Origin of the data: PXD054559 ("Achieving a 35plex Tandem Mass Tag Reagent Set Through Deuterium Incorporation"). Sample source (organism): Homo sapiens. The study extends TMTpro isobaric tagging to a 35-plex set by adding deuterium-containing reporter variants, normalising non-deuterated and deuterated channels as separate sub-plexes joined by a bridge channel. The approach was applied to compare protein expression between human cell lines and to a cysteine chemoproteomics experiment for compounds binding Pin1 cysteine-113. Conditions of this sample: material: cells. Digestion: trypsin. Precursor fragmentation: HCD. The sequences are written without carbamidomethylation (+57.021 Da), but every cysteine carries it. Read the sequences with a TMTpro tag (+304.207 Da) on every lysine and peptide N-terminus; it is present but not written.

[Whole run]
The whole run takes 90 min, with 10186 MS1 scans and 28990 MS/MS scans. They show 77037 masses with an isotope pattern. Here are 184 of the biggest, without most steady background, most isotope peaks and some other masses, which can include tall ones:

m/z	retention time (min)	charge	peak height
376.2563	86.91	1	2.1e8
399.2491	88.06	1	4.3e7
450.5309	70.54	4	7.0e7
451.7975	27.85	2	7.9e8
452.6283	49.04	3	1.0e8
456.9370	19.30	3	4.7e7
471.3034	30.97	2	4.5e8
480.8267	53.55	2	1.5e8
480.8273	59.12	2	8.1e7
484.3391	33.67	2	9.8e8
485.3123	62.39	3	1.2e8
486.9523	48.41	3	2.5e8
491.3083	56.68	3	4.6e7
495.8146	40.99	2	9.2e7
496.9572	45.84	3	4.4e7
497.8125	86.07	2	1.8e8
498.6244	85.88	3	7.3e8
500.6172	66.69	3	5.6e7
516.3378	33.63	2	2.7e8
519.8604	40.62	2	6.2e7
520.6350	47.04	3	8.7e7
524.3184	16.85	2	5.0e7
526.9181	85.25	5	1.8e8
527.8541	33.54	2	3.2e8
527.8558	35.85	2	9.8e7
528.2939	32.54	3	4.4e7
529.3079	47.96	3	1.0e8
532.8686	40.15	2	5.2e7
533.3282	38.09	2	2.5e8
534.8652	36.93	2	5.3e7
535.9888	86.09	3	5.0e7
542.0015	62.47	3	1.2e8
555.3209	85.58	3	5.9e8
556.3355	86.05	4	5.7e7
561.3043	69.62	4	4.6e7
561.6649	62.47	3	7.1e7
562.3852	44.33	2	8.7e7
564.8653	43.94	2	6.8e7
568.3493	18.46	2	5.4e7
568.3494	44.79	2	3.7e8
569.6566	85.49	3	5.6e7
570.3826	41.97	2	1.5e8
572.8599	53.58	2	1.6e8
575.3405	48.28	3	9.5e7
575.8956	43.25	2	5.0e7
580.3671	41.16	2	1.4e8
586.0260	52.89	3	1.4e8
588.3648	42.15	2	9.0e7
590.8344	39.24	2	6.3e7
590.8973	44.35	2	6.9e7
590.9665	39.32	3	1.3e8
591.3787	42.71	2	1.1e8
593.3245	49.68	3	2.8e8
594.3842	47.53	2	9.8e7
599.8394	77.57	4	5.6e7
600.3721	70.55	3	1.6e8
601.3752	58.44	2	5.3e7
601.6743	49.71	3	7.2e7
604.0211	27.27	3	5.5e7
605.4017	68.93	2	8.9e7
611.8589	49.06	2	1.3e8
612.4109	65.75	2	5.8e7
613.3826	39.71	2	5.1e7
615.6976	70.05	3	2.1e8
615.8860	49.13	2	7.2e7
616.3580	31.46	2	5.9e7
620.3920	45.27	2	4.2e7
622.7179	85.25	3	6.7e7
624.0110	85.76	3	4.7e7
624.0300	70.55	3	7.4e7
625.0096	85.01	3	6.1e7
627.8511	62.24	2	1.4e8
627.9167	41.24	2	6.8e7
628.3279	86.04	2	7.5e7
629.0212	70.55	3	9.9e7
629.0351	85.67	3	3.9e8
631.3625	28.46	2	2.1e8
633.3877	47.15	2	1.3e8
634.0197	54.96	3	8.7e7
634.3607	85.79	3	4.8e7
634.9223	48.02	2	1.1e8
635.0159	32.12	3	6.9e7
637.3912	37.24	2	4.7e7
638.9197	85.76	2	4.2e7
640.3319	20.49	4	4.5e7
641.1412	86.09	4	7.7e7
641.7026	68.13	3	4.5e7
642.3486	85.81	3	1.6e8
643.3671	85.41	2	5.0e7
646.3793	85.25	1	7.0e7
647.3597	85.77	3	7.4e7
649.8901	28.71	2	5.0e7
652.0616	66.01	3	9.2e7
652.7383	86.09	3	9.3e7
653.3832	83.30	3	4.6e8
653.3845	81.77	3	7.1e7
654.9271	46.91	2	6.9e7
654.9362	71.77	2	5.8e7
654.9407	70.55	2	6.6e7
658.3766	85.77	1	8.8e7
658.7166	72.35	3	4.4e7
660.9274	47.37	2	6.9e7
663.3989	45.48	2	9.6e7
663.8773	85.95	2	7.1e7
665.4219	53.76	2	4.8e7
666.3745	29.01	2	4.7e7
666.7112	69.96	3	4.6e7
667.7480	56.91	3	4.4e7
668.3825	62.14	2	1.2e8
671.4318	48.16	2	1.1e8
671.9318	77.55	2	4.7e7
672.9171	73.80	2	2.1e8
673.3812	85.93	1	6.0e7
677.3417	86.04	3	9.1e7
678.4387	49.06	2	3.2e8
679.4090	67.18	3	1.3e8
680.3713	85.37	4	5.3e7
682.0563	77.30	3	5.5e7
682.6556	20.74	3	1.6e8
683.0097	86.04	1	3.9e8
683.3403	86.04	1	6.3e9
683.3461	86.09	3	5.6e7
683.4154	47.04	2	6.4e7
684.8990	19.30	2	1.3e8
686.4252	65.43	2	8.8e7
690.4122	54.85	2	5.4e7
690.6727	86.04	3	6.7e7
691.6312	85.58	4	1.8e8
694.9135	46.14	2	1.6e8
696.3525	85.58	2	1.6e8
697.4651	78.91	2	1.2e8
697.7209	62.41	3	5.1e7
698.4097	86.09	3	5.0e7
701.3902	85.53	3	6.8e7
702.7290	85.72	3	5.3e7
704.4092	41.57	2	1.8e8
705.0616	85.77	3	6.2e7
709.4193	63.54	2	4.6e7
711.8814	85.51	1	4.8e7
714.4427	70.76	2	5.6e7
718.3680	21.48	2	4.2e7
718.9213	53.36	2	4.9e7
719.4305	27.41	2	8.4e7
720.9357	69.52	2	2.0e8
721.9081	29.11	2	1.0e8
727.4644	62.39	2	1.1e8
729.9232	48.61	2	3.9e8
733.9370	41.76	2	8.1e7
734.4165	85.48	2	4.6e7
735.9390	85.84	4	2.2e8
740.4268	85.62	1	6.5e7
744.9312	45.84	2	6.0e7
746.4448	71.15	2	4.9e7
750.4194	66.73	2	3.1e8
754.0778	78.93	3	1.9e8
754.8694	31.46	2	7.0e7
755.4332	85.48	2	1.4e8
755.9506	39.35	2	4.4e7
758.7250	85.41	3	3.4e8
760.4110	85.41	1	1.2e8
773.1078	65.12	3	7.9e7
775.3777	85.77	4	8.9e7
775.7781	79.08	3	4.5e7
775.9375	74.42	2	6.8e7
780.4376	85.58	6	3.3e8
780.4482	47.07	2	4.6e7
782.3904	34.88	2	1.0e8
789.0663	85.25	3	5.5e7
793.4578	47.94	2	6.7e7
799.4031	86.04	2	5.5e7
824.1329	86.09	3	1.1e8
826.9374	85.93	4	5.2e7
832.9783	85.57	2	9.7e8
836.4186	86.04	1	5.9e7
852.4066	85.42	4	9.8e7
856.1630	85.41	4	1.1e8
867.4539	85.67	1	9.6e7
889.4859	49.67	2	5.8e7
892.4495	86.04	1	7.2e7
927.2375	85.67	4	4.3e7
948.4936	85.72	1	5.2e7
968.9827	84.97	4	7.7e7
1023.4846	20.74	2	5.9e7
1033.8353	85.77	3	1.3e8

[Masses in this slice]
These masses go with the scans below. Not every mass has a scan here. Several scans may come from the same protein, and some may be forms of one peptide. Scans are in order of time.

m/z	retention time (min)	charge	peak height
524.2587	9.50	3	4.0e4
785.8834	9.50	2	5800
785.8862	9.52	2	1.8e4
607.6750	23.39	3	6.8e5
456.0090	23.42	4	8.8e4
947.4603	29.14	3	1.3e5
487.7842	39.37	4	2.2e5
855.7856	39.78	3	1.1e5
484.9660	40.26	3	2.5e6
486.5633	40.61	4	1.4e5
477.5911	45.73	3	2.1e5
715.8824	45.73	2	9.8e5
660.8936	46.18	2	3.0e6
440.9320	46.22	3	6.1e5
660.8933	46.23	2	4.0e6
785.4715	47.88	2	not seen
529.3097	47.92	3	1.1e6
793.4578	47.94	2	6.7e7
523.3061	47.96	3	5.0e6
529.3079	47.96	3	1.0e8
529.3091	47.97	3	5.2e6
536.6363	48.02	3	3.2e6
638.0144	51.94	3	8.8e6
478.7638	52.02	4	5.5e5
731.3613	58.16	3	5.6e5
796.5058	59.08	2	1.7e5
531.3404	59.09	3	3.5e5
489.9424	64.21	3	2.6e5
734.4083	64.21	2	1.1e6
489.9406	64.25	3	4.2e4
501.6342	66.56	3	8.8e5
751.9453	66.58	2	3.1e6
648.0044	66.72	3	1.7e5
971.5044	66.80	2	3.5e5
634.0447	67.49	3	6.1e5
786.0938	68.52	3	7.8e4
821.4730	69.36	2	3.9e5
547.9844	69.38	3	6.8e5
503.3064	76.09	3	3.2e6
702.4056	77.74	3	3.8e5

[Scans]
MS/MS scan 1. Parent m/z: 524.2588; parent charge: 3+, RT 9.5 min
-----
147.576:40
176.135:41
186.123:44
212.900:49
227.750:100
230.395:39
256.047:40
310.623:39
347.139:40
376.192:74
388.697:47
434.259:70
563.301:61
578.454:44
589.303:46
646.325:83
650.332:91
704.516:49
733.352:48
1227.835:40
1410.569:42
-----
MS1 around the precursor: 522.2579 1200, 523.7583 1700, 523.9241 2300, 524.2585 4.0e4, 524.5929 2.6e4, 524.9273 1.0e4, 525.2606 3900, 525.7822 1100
Possible identities: {"EESTSSGNVSNR": "99%"}
Ions assigned:
376.192 y3
434.259 b1
563.301 b2
589.303 y5
646.325 y6
650.332 b3
733.352 y7

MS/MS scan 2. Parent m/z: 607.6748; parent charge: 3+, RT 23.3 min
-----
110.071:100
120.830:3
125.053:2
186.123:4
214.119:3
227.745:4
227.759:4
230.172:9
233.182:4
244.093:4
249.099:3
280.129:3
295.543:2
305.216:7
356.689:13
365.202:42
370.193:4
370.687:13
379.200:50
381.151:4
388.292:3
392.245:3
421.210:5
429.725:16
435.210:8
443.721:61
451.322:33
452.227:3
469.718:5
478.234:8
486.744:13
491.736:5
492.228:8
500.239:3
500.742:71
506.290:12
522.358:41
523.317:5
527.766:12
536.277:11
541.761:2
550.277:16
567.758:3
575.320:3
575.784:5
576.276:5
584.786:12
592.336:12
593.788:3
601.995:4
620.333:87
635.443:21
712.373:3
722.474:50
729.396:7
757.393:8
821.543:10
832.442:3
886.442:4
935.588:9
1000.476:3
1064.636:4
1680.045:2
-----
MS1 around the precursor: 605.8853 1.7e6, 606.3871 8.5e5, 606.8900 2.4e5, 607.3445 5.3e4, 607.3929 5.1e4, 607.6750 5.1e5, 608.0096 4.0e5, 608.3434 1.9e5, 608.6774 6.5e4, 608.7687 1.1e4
Possible identities: {"SNNHENVSLAK": "99%"}
Ions assigned:
110.071 imm(H)
186.123 int(NV-CO)
214.119 int(NV)
244.093 int(EN)
305.216 intact tag
370.193 b4-H2O++
370.687 b4-NH3++
379.200 b4++
381.151 int(NHE)
392.245 b1
435.210 b5-NH3++
443.721 b5++
451.322 y1
491.736 b6-H2O++
492.228 b6-NH3++
500.742 b6++
506.290 b2
522.358 y2
541.761 b7-NH3++
550.277 b7++
584.786 b8-H2O++
592.336 a3
593.788 b8++
601.995 parent-NH3+++
620.333 b3
635.443 y3
722.474 y4
729.396 a4
757.393 b4
821.543 y5
886.442 b5
935.588 y6
1000.476 b6
1064.636 y7

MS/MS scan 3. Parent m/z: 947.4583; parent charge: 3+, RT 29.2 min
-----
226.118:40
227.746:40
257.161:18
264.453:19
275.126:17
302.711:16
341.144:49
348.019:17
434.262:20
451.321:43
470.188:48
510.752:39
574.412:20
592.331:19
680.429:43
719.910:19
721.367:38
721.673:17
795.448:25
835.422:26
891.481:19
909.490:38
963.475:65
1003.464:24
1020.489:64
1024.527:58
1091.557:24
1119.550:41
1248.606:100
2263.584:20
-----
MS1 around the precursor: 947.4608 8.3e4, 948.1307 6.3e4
Possible identities: {"EGTENQGVEPQDEVDGGDTQK": "99%"}
Ions assigned:
226.118 int(PQ)
341.144 int(PQD)
434.262 b1
451.321 y1
470.188 int(EPQD)
592.331 b3
680.429 y3
721.367 b4
795.448 y4
835.422 b5
891.481 y6-H2O
909.490 y6
963.475 b6
1003.464 b7-NH3
1020.489 b7
1024.527 y7
1119.550 b8
1248.606 b9

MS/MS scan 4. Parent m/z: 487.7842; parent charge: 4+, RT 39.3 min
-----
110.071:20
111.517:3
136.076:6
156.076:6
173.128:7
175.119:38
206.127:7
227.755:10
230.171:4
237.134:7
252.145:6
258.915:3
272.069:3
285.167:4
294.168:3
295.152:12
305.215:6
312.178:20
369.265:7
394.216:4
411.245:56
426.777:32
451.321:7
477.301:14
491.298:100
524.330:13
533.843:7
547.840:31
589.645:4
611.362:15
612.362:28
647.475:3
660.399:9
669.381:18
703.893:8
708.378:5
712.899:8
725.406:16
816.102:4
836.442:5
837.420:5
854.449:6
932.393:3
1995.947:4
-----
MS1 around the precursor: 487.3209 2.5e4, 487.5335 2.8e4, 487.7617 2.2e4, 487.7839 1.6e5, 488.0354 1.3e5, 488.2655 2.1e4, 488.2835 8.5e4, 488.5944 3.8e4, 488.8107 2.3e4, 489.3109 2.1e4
Possible identities: {"KDEIENSIVHR": "99%"}
Ions assigned:
110.071 imm(H)
175.119 y1
206.127 y3++
237.134 int(VH)
294.168 y2-H2O
295.152 y2-NH3
305.215 intact tag
312.178 y2
369.265 b1++
394.216 y3-NH3
411.245 y3
426.777 b2++
491.298 b3++
524.330 y4
547.840 b4++
611.362 y5
612.362 b5++
669.381 b6++
703.893 b7-H2O++
708.378 y6-NH3
712.899 b7++
725.406 y6
836.442 y7-H2O
837.420 y7-NH3
854.449 y7

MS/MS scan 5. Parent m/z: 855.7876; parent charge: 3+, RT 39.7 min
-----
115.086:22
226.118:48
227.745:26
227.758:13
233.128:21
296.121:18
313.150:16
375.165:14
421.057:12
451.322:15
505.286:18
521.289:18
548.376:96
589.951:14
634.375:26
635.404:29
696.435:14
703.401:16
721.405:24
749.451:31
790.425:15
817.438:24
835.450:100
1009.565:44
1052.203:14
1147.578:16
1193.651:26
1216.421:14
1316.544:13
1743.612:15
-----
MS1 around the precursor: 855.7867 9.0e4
Possible identities: {"DTLSNPQSPQPSPYNSPK": "99%"}
Ions assigned:
226.118 int(PQ)
313.150 int(PQS)
375.165 int(PYN)
451.322 y1
505.286 y6++
521.289 b2
548.376 y2
634.375 b3
635.404 y3
703.401 b4-H2O
721.405 b4
749.451 y4
817.438 y12++
835.450 b5
1009.565 y6
1147.578 b8
1193.651 y8

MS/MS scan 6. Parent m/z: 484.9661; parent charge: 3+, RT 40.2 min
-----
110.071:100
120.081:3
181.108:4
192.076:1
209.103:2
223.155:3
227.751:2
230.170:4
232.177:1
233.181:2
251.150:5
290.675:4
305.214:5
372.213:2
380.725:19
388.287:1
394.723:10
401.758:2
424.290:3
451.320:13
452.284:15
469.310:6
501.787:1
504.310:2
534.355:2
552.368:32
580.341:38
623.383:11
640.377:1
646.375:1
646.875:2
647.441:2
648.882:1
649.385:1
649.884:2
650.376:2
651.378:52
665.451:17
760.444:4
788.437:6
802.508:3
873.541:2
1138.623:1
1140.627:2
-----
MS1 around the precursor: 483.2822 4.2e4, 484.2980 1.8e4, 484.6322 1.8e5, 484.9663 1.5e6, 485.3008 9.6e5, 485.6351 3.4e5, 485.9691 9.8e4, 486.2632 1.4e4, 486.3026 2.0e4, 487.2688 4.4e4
Possible identities: {"FQAHLTK": "99%"}
Ions assigned:
110.071 imm(H)
120.081 imm(F)
181.108 int(AH-CO)
209.103 int(AH)
223.155 int(HL-CO)
251.150 int(HL)
305.214 intact tag
394.723 b4++
401.758 y4++
424.290 a1
451.320 y1
452.284 b1
501.787 b6++
534.355 y2-H2O
552.368 y2
580.341 b2
623.383 a3
647.441 y3-H2O
651.378 b3
665.451 y3
760.444 a4
788.437 b4
802.508 y4
873.541 y5

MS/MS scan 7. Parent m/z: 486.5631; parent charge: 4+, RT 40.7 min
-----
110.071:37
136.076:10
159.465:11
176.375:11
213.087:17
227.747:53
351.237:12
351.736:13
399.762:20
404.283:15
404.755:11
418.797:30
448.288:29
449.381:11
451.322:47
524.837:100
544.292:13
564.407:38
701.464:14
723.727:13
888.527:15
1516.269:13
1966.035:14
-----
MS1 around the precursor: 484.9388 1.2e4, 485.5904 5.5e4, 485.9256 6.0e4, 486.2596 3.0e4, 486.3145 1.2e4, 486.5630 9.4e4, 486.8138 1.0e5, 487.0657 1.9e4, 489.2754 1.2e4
Possible identities: {"VKPDPPHIK": "99%"}
Ions assigned:
110.071 imm(H)
213.087 int(PD)
351.237 y3++
399.762 y4++
404.283 b1
418.797 b2++
448.288 y5++
451.322 y1
524.837 b4++
564.407 y2
701.464 y3

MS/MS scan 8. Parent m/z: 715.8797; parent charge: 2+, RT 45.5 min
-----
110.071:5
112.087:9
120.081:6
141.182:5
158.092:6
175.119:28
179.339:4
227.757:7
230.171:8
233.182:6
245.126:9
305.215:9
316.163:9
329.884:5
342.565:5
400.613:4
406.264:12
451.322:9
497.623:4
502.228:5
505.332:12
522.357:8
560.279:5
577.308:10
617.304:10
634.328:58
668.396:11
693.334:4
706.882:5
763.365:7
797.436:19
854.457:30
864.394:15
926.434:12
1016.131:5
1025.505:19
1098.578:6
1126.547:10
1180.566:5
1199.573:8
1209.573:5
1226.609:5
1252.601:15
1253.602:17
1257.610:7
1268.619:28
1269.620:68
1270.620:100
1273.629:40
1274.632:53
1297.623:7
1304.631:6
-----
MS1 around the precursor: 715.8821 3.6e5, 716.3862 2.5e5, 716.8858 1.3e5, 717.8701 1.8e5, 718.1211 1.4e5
Possible identities: {"TVYEGPFASR": "90%"}
Ions assigned:
112.087 imm(R-NH3)
120.081 imm(F)
158.092 y1-NH3
175.119 y1
245.126 y2-NH3
305.215 intact tag
316.163 y3-NH3
406.264 b1
505.332 b2
560.279 y5-NH3
577.308 y5
617.304 y6-NH3
634.328 y6
668.396 b3
706.882 parent-H2O++
763.365 y7
797.436 b4
854.457 b5
926.434 y8
1025.505 y9
1098.578 b7

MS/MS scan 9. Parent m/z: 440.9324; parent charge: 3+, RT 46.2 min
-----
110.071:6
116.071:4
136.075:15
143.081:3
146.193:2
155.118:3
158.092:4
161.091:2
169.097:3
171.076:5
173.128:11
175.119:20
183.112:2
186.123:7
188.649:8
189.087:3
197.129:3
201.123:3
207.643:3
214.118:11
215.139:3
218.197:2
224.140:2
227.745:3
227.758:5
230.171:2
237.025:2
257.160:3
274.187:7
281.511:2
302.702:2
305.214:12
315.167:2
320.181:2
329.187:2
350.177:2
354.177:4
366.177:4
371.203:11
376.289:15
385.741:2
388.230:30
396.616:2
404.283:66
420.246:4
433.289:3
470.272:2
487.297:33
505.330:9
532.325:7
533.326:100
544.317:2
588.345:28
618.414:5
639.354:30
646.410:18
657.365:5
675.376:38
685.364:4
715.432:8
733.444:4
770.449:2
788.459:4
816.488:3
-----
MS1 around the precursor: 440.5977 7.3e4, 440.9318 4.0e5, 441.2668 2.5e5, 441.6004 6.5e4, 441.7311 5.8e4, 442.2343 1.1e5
Possible identities: {"VELSTVNVR": "99%"}
Ions assigned:
158.092 y1-NH3
161.091 int(ST-CO)
171.076 int(ST-H2O)
173.128 int(LS-CO)
175.119 y1
183.112 int(LS-H2O)
186.123 int(VN-CO)
189.087 int(ST)
201.123 int(LS)
214.118 int(VN)
257.160 y2-NH3
274.187 y2
305.214 intact tag
315.167 int(TVN)
329.187 y6-H2O++
371.203 y3-NH3
376.289 a1
388.230 y3
404.283 b1
470.272 y4-NH3
487.297 y4
505.330 a2
533.326 b2
588.345 y5
618.414 a3
646.410 b3
657.365 y6-H2O
675.376 y6
715.432 b4-H2O
733.444 b4
770.449 y7-H2O
788.459 y7

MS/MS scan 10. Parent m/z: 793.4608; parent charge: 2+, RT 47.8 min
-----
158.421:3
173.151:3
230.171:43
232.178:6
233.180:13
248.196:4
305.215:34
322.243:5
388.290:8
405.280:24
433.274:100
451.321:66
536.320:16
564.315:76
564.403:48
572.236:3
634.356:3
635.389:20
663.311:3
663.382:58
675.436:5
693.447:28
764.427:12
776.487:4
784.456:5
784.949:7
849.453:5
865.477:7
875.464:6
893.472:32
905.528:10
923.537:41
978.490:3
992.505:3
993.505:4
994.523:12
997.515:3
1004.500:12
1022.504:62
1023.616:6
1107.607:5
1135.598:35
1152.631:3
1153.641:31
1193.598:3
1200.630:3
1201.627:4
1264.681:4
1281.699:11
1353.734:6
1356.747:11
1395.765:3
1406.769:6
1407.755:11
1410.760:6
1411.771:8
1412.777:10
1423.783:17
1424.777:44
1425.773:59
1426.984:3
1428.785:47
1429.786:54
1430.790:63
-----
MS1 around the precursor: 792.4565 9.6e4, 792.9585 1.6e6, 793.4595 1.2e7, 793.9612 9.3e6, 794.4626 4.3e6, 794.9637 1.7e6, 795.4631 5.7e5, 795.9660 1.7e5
Possible identities: {"QMVETELK": "99%"}
Ions assigned:
305.215 intact tag
405.280 a1
433.274 b1
451.321 y1
536.320 a2
564.315 b2
564.403 y2
635.389 a3
663.382 b3
675.436 y3-H2O
693.447 y3
776.487 y4-H2O
784.456 parent-H2O++
784.949 parent-NH3++
865.477 a5
875.464 b5-H2O
893.472 b5
905.528 y5-H2O
923.537 y5
994.523 a6
1004.500 b6-H2O
1022.504 b6
1107.607 a7
1135.598 b7
1153.641 y7

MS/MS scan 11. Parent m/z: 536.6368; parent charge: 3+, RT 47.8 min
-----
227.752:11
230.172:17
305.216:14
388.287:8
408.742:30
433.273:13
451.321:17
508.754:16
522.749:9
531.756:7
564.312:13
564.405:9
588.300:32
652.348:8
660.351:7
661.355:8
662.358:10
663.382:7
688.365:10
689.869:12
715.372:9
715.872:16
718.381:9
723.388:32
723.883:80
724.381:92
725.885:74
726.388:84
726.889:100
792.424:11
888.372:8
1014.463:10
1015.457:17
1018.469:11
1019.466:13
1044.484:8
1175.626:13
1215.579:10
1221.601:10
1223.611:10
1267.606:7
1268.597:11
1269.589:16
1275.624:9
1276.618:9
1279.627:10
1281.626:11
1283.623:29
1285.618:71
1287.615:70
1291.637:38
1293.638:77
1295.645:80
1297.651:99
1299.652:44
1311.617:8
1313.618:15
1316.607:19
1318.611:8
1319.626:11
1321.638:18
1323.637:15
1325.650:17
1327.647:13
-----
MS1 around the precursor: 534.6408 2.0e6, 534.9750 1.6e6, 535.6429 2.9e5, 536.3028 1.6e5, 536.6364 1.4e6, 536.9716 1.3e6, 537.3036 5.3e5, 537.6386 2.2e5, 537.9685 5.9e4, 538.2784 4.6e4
Possible identities: {"QMVETELK plus a sodium ion in place of a proton (+21.982 Da), site not determined": "40%"}
Ions assigned:
305.216 intact tag
408.742 y4++
433.273 b1
451.321 y1
564.312 b2
564.405 y2
663.382 b3
792.424 b4
1175.626 y7

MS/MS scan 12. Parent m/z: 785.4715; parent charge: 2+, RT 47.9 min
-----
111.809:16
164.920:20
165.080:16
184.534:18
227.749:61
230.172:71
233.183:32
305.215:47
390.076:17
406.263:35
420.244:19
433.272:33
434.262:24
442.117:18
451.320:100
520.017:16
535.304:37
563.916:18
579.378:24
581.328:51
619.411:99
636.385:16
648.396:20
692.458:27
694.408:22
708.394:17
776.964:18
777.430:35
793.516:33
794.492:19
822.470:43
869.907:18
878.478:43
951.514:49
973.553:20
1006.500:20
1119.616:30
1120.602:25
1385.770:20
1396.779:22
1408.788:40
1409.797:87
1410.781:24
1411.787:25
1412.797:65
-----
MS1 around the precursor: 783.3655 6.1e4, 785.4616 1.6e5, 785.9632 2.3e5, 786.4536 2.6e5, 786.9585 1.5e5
Possible identities: {"TELETLQK": "99%"}
Ions assigned:
305.215 intact tag
406.263 b1
451.320 y1
535.304 b2
579.378 y2
648.396 b3
692.458 y3
776.964 parent-NH3++
777.430 b4
793.516 y4
878.478 b5
973.553 b6-H2O
1119.616 b7

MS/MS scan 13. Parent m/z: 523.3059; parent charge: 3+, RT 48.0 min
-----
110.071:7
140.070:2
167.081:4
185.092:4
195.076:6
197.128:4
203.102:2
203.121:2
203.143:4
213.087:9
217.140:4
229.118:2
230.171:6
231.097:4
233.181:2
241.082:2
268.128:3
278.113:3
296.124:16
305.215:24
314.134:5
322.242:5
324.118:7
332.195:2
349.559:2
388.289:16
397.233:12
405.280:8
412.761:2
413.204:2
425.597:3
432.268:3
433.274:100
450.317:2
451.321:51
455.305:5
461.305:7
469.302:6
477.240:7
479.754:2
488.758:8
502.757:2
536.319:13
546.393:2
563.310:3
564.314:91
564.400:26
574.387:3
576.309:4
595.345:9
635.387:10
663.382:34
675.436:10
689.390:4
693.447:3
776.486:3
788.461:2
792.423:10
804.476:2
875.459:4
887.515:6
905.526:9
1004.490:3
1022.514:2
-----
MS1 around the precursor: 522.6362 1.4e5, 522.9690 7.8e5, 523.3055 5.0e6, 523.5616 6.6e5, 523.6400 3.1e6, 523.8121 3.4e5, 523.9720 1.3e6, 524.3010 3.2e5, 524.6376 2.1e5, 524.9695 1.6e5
Relative to scan 10, the neutral mass is about 18.01 Da lighter. Recurring here: that scan's b1, b2, b3, y1, y2 and y3. Shifted by that mass: that scan's b5 to 875.459, y5 to 905.526.
Possible identities: {"QMVET(-h2o)ELK": "85%"}
Ions assigned:
185.092 int(ET(-h2o)-CO)
195.076 int(ET(-h2o)-H2O)
213.087 int(ET(-h2o))
229.118 int(VE)
305.215 intact tag
405.280 a1
433.274 b1
451.321 y1
536.319 a2
546.393 y2-H2O
564.314 b2
564.400 y2
635.387 a3
663.382 b3
675.436 y3-H2O
693.447 y3
776.486 y4
792.423 b4
875.459 b5
887.515 y5-H2O
905.526 y5

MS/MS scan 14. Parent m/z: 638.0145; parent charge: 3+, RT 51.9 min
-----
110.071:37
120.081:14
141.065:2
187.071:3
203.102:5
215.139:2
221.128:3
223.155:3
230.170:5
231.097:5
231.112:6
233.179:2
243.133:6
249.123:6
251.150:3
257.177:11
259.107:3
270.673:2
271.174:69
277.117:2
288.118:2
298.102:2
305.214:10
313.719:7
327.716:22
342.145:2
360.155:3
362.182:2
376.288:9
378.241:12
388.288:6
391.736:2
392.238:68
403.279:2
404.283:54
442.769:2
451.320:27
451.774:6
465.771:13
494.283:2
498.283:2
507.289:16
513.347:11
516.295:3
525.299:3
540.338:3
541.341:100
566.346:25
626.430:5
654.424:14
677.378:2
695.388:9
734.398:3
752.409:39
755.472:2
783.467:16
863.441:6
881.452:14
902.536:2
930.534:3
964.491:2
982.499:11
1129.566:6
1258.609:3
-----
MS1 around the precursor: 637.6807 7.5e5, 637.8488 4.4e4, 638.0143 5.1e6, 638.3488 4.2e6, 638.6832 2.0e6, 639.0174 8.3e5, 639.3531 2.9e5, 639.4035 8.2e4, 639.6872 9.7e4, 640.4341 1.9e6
Possible identities: {"VHIEFTEGEDK": "99%"}
Ions assigned:
110.071 imm(H)
120.081 imm(F)
187.071 int(EG)
203.102 int(TE-CO)
215.139 int(IE-CO)
221.128 int(FT-CO)
223.155 int(HI-CO)
231.097 int(TE)
231.112 int(FT-H2O)
243.133 int(IE)
249.123 int(FT)
251.150 int(HI)
259.107 int(EF-H2O)
271.174 b2++
277.117 int(EF)
288.118 int(TEG)
305.214 intact tag
327.716 b3++
376.288 a1
392.238 b4++
404.283 b1
451.320 y1
465.771 b5++
507.289 b6-H2O++
513.347 a2
516.295 b6++
541.341 b2
566.346 y2
626.430 a3
654.424 b3
677.378 y3-H2O
695.388 y3
734.398 y4-H2O
752.409 y4
755.472 a4
783.467 b4
863.441 y5-H2O
881.452 y5
902.536 a5
930.534 b5
964.491 y6-H2O
982.499 y6
1129.566 y7
1258.609 y8

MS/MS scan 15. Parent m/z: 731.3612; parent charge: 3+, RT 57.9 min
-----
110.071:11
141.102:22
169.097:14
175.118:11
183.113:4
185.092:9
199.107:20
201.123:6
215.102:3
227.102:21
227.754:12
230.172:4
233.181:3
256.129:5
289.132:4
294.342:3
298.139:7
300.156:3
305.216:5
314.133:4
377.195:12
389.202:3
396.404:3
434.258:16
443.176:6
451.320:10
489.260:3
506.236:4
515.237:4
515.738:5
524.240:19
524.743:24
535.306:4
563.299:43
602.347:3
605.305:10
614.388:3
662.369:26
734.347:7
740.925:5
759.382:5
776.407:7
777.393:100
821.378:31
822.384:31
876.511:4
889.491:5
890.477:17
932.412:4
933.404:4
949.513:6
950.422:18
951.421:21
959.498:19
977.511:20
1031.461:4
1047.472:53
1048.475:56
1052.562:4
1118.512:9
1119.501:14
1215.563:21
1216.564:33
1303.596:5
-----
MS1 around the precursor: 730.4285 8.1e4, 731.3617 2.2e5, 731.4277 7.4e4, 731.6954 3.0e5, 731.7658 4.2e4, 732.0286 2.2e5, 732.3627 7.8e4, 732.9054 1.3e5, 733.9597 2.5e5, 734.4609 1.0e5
Possible identities: {"EEVDLSPAPESEVEAMR": "99%"}
Ions assigned:
141.102 int(PA-CO)
169.097 int(PA)
175.118 y1
183.113 int(LS-H2O)
185.092 int(SP)
199.107 int(PE-CO)
201.123 int(LS)
215.102 int(VD)
227.102 int(PE)
256.129 int(SPA)
289.132 y2-NH3
298.139 int(APE)
300.156 int(VEA)
305.216 intact tag
314.133 int(PES)
377.195 y3
434.258 b1
443.176 int(PESE)
506.236 y4
515.237 y9-H2O++
515.738 y9-H2O++ 13C
524.240 y9++
524.743 y9++ 13C
535.306 a2
563.299 b2
605.305 y5
662.369 b3
734.347 y6
759.382 b4-H2O
777.393 b4
821.378 y7
822.384 y7 13C
890.477 b5
932.412 y8-H2O
933.404 y8-NH3
949.513 a6
950.422 y8
951.421 y8 13C
959.498 b6-H2O
977.511 b6
1047.472 y9
1048.475 y9 13C
1118.512 y10
1215.563 y11

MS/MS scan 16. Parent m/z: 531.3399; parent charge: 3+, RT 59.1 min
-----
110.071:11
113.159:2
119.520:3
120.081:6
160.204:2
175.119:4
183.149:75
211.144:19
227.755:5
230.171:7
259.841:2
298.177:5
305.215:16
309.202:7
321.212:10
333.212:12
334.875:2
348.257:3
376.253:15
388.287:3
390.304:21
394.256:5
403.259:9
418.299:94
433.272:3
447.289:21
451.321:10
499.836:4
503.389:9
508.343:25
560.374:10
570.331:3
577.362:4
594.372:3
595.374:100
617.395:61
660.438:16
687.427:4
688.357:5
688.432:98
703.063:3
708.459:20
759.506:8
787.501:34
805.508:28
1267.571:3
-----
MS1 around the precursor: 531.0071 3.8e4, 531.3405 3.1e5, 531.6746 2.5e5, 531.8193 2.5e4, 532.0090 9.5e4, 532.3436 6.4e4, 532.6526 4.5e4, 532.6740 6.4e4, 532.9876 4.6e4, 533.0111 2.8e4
Possible identities: {"AALGAVPISGK": "99%"}
Ions assigned:
183.149 int(PI-CO)
211.144 int(PI)
298.177 int(PIS)
305.215 intact tag
348.257 a1
376.253 b1
394.256 y5-H2O++
403.259 y5++
447.289 b2
451.321 y1
508.343 y2
560.374 b3
577.362 y3-H2O
595.374 y3
617.395 b4
660.438 a5
688.432 b5
708.459 y4
759.506 a6
787.501 b6
805.508 y5

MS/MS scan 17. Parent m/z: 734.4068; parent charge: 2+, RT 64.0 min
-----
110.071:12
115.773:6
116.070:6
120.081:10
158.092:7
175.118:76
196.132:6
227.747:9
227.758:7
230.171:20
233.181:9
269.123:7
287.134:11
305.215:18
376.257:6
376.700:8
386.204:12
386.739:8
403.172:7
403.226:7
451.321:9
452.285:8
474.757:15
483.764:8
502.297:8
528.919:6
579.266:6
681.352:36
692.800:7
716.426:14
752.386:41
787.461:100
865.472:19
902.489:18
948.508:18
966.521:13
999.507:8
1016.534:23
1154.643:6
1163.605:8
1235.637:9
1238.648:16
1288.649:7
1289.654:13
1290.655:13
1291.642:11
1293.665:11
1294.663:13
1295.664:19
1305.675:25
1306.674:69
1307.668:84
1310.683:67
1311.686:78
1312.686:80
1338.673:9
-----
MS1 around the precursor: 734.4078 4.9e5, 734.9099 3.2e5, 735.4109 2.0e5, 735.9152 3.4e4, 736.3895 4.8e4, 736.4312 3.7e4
Possible identities: {"FNDALTVVER": "99%"}
Ions assigned:
120.081 imm(F)
158.092 y1-NH3
175.118 y1
287.134 y2-NH3
305.215 intact tag
386.204 y3-NH3
403.226 y3
452.285 b1
502.297 y4
681.352 b3
716.426 y6
752.386 b4
787.461 y7
865.472 b5
902.489 y8
948.508 b6-H2O
966.521 b6
999.507 y9-NH3
1016.534 y9

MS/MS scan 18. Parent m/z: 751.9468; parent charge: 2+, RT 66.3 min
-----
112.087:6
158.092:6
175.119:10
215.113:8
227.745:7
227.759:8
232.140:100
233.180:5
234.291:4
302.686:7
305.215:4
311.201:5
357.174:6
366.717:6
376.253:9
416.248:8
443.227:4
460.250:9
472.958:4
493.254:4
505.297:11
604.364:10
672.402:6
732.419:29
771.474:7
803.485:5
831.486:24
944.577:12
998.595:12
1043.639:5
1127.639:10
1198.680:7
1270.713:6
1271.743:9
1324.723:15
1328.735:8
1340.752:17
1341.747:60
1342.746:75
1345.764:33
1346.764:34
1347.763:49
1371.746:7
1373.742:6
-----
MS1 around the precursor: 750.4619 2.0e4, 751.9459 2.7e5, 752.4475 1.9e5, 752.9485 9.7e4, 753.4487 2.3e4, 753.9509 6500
Possible identities: {"AEVQVLVLDGR": "99%"}
Ions assigned:
112.087 imm(R-NH3)
158.092 y1-NH3
175.119 y1
215.113 y2-NH3
232.140 y2
305.215 intact tag
357.174 int(EVQ)
376.253 b1
443.227 y4-NH3
460.250 y4
505.297 b2
604.364 b3
672.402 y6
732.419 b4
771.474 y7
831.486 b5
944.577 b6
998.595 y9
1043.639 b7
1127.639 y10
1271.743 b9

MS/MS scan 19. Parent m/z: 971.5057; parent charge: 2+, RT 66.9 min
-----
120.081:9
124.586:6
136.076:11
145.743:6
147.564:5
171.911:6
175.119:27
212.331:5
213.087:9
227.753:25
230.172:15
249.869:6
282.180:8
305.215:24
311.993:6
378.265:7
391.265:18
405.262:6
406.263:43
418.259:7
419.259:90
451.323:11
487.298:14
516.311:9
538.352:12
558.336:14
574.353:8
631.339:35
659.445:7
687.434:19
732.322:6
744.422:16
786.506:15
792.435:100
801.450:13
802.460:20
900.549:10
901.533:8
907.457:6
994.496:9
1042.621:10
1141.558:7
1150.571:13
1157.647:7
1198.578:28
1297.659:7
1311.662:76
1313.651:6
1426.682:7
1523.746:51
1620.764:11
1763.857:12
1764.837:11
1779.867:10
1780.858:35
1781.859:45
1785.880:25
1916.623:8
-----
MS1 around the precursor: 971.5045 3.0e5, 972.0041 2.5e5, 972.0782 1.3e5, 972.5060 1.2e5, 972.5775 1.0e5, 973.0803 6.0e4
Possible identities: {"NPDLGFSDYAAAQLR": "99%"}
Ions assigned:
120.081 imm(F)
136.076 imm(Y)
175.119 y1
213.087 int(PD)
305.215 intact tag
391.265 a1
419.259 b1
487.298 y4
516.311 b2
558.336 y5
631.339 b3
744.422 b4
792.435 y7
801.450 b5
907.457 y8
994.496 y9
1141.558 y10
1150.571 b8
1198.578 y11
1311.662 y12
1313.651 b9
1426.682 y13
1523.746 y14

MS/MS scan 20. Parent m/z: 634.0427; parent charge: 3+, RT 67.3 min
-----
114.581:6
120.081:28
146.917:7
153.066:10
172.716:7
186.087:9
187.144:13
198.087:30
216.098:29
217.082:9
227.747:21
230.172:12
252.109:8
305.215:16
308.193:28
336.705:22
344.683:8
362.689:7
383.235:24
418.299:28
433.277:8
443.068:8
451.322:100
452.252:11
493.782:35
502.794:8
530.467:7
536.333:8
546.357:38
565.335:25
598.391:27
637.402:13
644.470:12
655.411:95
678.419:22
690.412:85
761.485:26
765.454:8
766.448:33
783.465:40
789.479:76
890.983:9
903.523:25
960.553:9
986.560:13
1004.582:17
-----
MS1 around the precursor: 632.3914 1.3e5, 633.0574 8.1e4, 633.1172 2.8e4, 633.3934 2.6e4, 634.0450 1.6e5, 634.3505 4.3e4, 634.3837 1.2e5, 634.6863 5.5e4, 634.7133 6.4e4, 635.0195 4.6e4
Possible identities: {"LQSGVNTLQGFK": "99%"}
Ions assigned:
120.081 imm(F)
186.087 int(QG)
198.087 int(QS-H2O)
216.098 int(QS)
305.215 intact tag
418.299 b1
451.322 y1
546.357 b2
598.391 y2
637.402 y3-H2O
655.411 y3
690.412 b4
761.485 a5
765.454 y4-H2O
766.448 y4-NH3
783.465 y4
789.479 b5
903.523 b6
986.560 b7-H2O

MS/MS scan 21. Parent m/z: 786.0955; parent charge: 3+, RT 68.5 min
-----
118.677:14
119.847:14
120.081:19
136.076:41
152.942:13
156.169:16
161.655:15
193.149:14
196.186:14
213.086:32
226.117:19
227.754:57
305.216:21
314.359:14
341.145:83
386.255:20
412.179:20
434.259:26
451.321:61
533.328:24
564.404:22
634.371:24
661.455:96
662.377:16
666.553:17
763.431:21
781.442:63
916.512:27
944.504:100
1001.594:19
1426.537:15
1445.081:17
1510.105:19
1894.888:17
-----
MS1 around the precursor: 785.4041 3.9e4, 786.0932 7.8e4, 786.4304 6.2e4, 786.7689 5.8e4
Possible identities: {"EVTFYPQDAPDQPLK": "99%"}
Ions assigned:
120.081 imm(F)
136.076 imm(Y)
213.086 int(PD)
226.117 int(PQ)
305.216 intact tag
341.145 int(PQD)
434.259 b1
451.321 y1
533.328 b2
564.404 y2
634.371 b3
661.455 y3
763.431 b4-H2O
781.442 b4
916.512 a5
944.504 b5
1001.594 y6

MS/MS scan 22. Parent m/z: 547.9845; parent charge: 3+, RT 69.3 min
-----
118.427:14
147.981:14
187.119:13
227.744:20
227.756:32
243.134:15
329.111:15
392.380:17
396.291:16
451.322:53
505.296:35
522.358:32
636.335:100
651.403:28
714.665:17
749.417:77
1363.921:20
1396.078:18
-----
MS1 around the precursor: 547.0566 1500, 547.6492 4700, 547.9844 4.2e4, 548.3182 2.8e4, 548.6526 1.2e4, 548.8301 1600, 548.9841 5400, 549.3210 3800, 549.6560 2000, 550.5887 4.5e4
Possible identities: {"AEMLLEEAK": "99%"}
Ions assigned:
243.134 int(LE)
451.322 y1
505.296 b2
522.358 y2
636.335 b3
651.403 y3
749.417 b4

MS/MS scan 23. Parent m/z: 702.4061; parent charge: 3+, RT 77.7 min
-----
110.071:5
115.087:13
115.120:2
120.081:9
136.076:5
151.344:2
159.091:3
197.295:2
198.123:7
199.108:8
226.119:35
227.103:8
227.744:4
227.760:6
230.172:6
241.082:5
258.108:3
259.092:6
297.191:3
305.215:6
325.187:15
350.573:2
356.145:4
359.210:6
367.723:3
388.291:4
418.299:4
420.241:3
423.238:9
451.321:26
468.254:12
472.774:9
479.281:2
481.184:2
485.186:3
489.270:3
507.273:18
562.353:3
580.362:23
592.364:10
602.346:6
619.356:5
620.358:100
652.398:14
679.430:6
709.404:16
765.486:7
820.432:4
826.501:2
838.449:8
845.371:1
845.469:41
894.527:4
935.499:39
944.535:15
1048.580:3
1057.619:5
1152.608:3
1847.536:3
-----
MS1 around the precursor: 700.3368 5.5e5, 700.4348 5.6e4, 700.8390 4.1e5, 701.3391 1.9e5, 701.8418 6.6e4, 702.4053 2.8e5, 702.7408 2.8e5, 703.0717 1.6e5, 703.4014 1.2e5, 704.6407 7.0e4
Possible identities: {"DSIPQVLLPEEEK": "99%"}
Ions assigned:
198.123 int(PQ-CO)
199.108 int(PE-CO)
226.119 int(PQ)
227.103 int(PE)
241.082 int(EE-H2O)
259.092 int(EE)
305.215 intact tag
325.187 int(PQV)
356.145 int(PEE)
420.241 b1
451.321 y1
468.254 y5++
479.281 a2
485.186 int(PEEE)
507.273 b2
562.353 y2-H2O
580.362 y2
592.364 a3
602.346 b3-H2O
620.358 b3
709.404 y3
820.432 y4-H2O
838.449 y4
845.469 b5
935.499 y5
944.535 b6
1048.580 y6
1057.619 b7

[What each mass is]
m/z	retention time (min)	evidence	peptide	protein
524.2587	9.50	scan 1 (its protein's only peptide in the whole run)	EESTSSGNVSNR	TCEA1 (rests on one peptide)
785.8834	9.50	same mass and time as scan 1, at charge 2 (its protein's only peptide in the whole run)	EESTSSGNVSNR	TCEA1 (rests on one peptide)
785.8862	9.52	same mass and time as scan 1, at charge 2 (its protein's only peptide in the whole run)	EESTSSGNVSNR	TCEA1 (rests on one peptide)
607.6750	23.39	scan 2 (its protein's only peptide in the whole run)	SNNHENVSLAK	YTHDC1 (rests on one peptide)
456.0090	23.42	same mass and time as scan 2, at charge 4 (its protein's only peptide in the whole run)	SNNHENVSLAK	YTHDC1 (rests on one peptide)
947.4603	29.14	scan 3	EGTENQGVEPQDEVDGGDTQK	PIKFYVE
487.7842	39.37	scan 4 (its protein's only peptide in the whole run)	KDEIENSIVHR	UTP6 (rests on one peptide)
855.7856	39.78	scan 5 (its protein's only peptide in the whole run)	DTLSNPQSPQPSPYNSPK	NEDD4L (rests on one peptide)
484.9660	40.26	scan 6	FQAHLTK	AAR2
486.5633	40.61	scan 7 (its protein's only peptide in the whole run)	VKPDPPHIK	IL13RA1 (rests on one peptide)
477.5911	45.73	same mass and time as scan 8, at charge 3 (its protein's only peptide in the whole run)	TVYEGPFASR	CHUK (rests on one peptide)
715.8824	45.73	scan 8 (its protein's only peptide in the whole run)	TVYEGPFASR	CHUK (rests on one peptide)
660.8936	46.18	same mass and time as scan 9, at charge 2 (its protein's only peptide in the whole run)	VELSTVNVR	MRPS31 (rests on one peptide)
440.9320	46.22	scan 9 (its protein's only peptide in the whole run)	VELSTVNVR	MRPS31 (rests on one peptide)
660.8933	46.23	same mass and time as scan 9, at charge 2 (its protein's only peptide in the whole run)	VELSTVNVR	MRPS31 (rests on one peptide)
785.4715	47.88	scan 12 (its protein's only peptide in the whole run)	TELETLQK	DNAJC1 (rests on one peptide)
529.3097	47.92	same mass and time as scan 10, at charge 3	QMVETELK	YWHAE
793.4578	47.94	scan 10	QMVETELK	YWHAE
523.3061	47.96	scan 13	QMVET(-h2o)ELK	YWHAE
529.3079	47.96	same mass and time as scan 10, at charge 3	QMVETELK	YWHAE
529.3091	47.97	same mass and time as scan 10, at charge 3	QMVETELK	YWHAE
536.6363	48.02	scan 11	QMVETELK and a sodium ion in place of a proton (+21.982 Da), position not fixed by the fragments (only a guess)	YWHAE, if the peptide is right
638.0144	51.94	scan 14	VHIEFTEGEDK	HDLBP
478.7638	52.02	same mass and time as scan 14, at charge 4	VHIEFTEGEDK	HDLBP
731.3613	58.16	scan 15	EEVDLSPAPESEVEAMR	AAR2
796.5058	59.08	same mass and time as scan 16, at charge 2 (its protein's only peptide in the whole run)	AALGAVPISGK	ABL2 (rests on one peptide)
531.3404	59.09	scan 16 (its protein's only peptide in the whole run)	AALGAVPISGK	ABL2 (rests on one peptide)
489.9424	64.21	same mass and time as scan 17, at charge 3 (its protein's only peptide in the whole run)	FNDALTVVER	XPO6 (rests on one peptide)
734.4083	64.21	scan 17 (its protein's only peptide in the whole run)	FNDALTVVER	XPO6 (rests on one peptide)
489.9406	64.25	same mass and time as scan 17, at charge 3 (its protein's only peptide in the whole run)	FNDALTVVER	XPO6 (rests on one peptide)
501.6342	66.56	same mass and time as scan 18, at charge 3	AEVQVLVLDGR	RPL13A
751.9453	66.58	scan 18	AEVQVLVLDGR	RPL13A
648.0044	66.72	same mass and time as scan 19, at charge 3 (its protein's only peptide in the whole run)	NPDLGFSDYAAAQLR	SYF2 (rests on one peptide)
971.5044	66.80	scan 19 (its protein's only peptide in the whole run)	NPDLGFSDYAAAQLR	SYF2 (rests on one peptide)
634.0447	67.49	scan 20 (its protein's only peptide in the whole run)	LQSGVNTLQGFK	BRD7 (rests on one peptide)
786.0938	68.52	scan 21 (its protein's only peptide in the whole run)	EVTFYPQDAPDQPLK	CHAC1 (rests on one peptide)
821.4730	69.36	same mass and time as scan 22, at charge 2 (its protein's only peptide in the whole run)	AEMLLEEAK	LAMB1 (rests on one peptide)
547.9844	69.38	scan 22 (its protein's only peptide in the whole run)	AEMLLEEAK	LAMB1 (rests on one peptide)
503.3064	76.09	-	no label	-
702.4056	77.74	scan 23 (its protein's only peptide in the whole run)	DSIPQVLLPEEEK	ARHGEF6 (rests on one peptide)

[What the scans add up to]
- Scans 6 and 15: 2 peptides of Protein AAR2 homolog (AAR2, Q9Y312). These scans cover residues 96-112 and 351-357 of its 384 residues.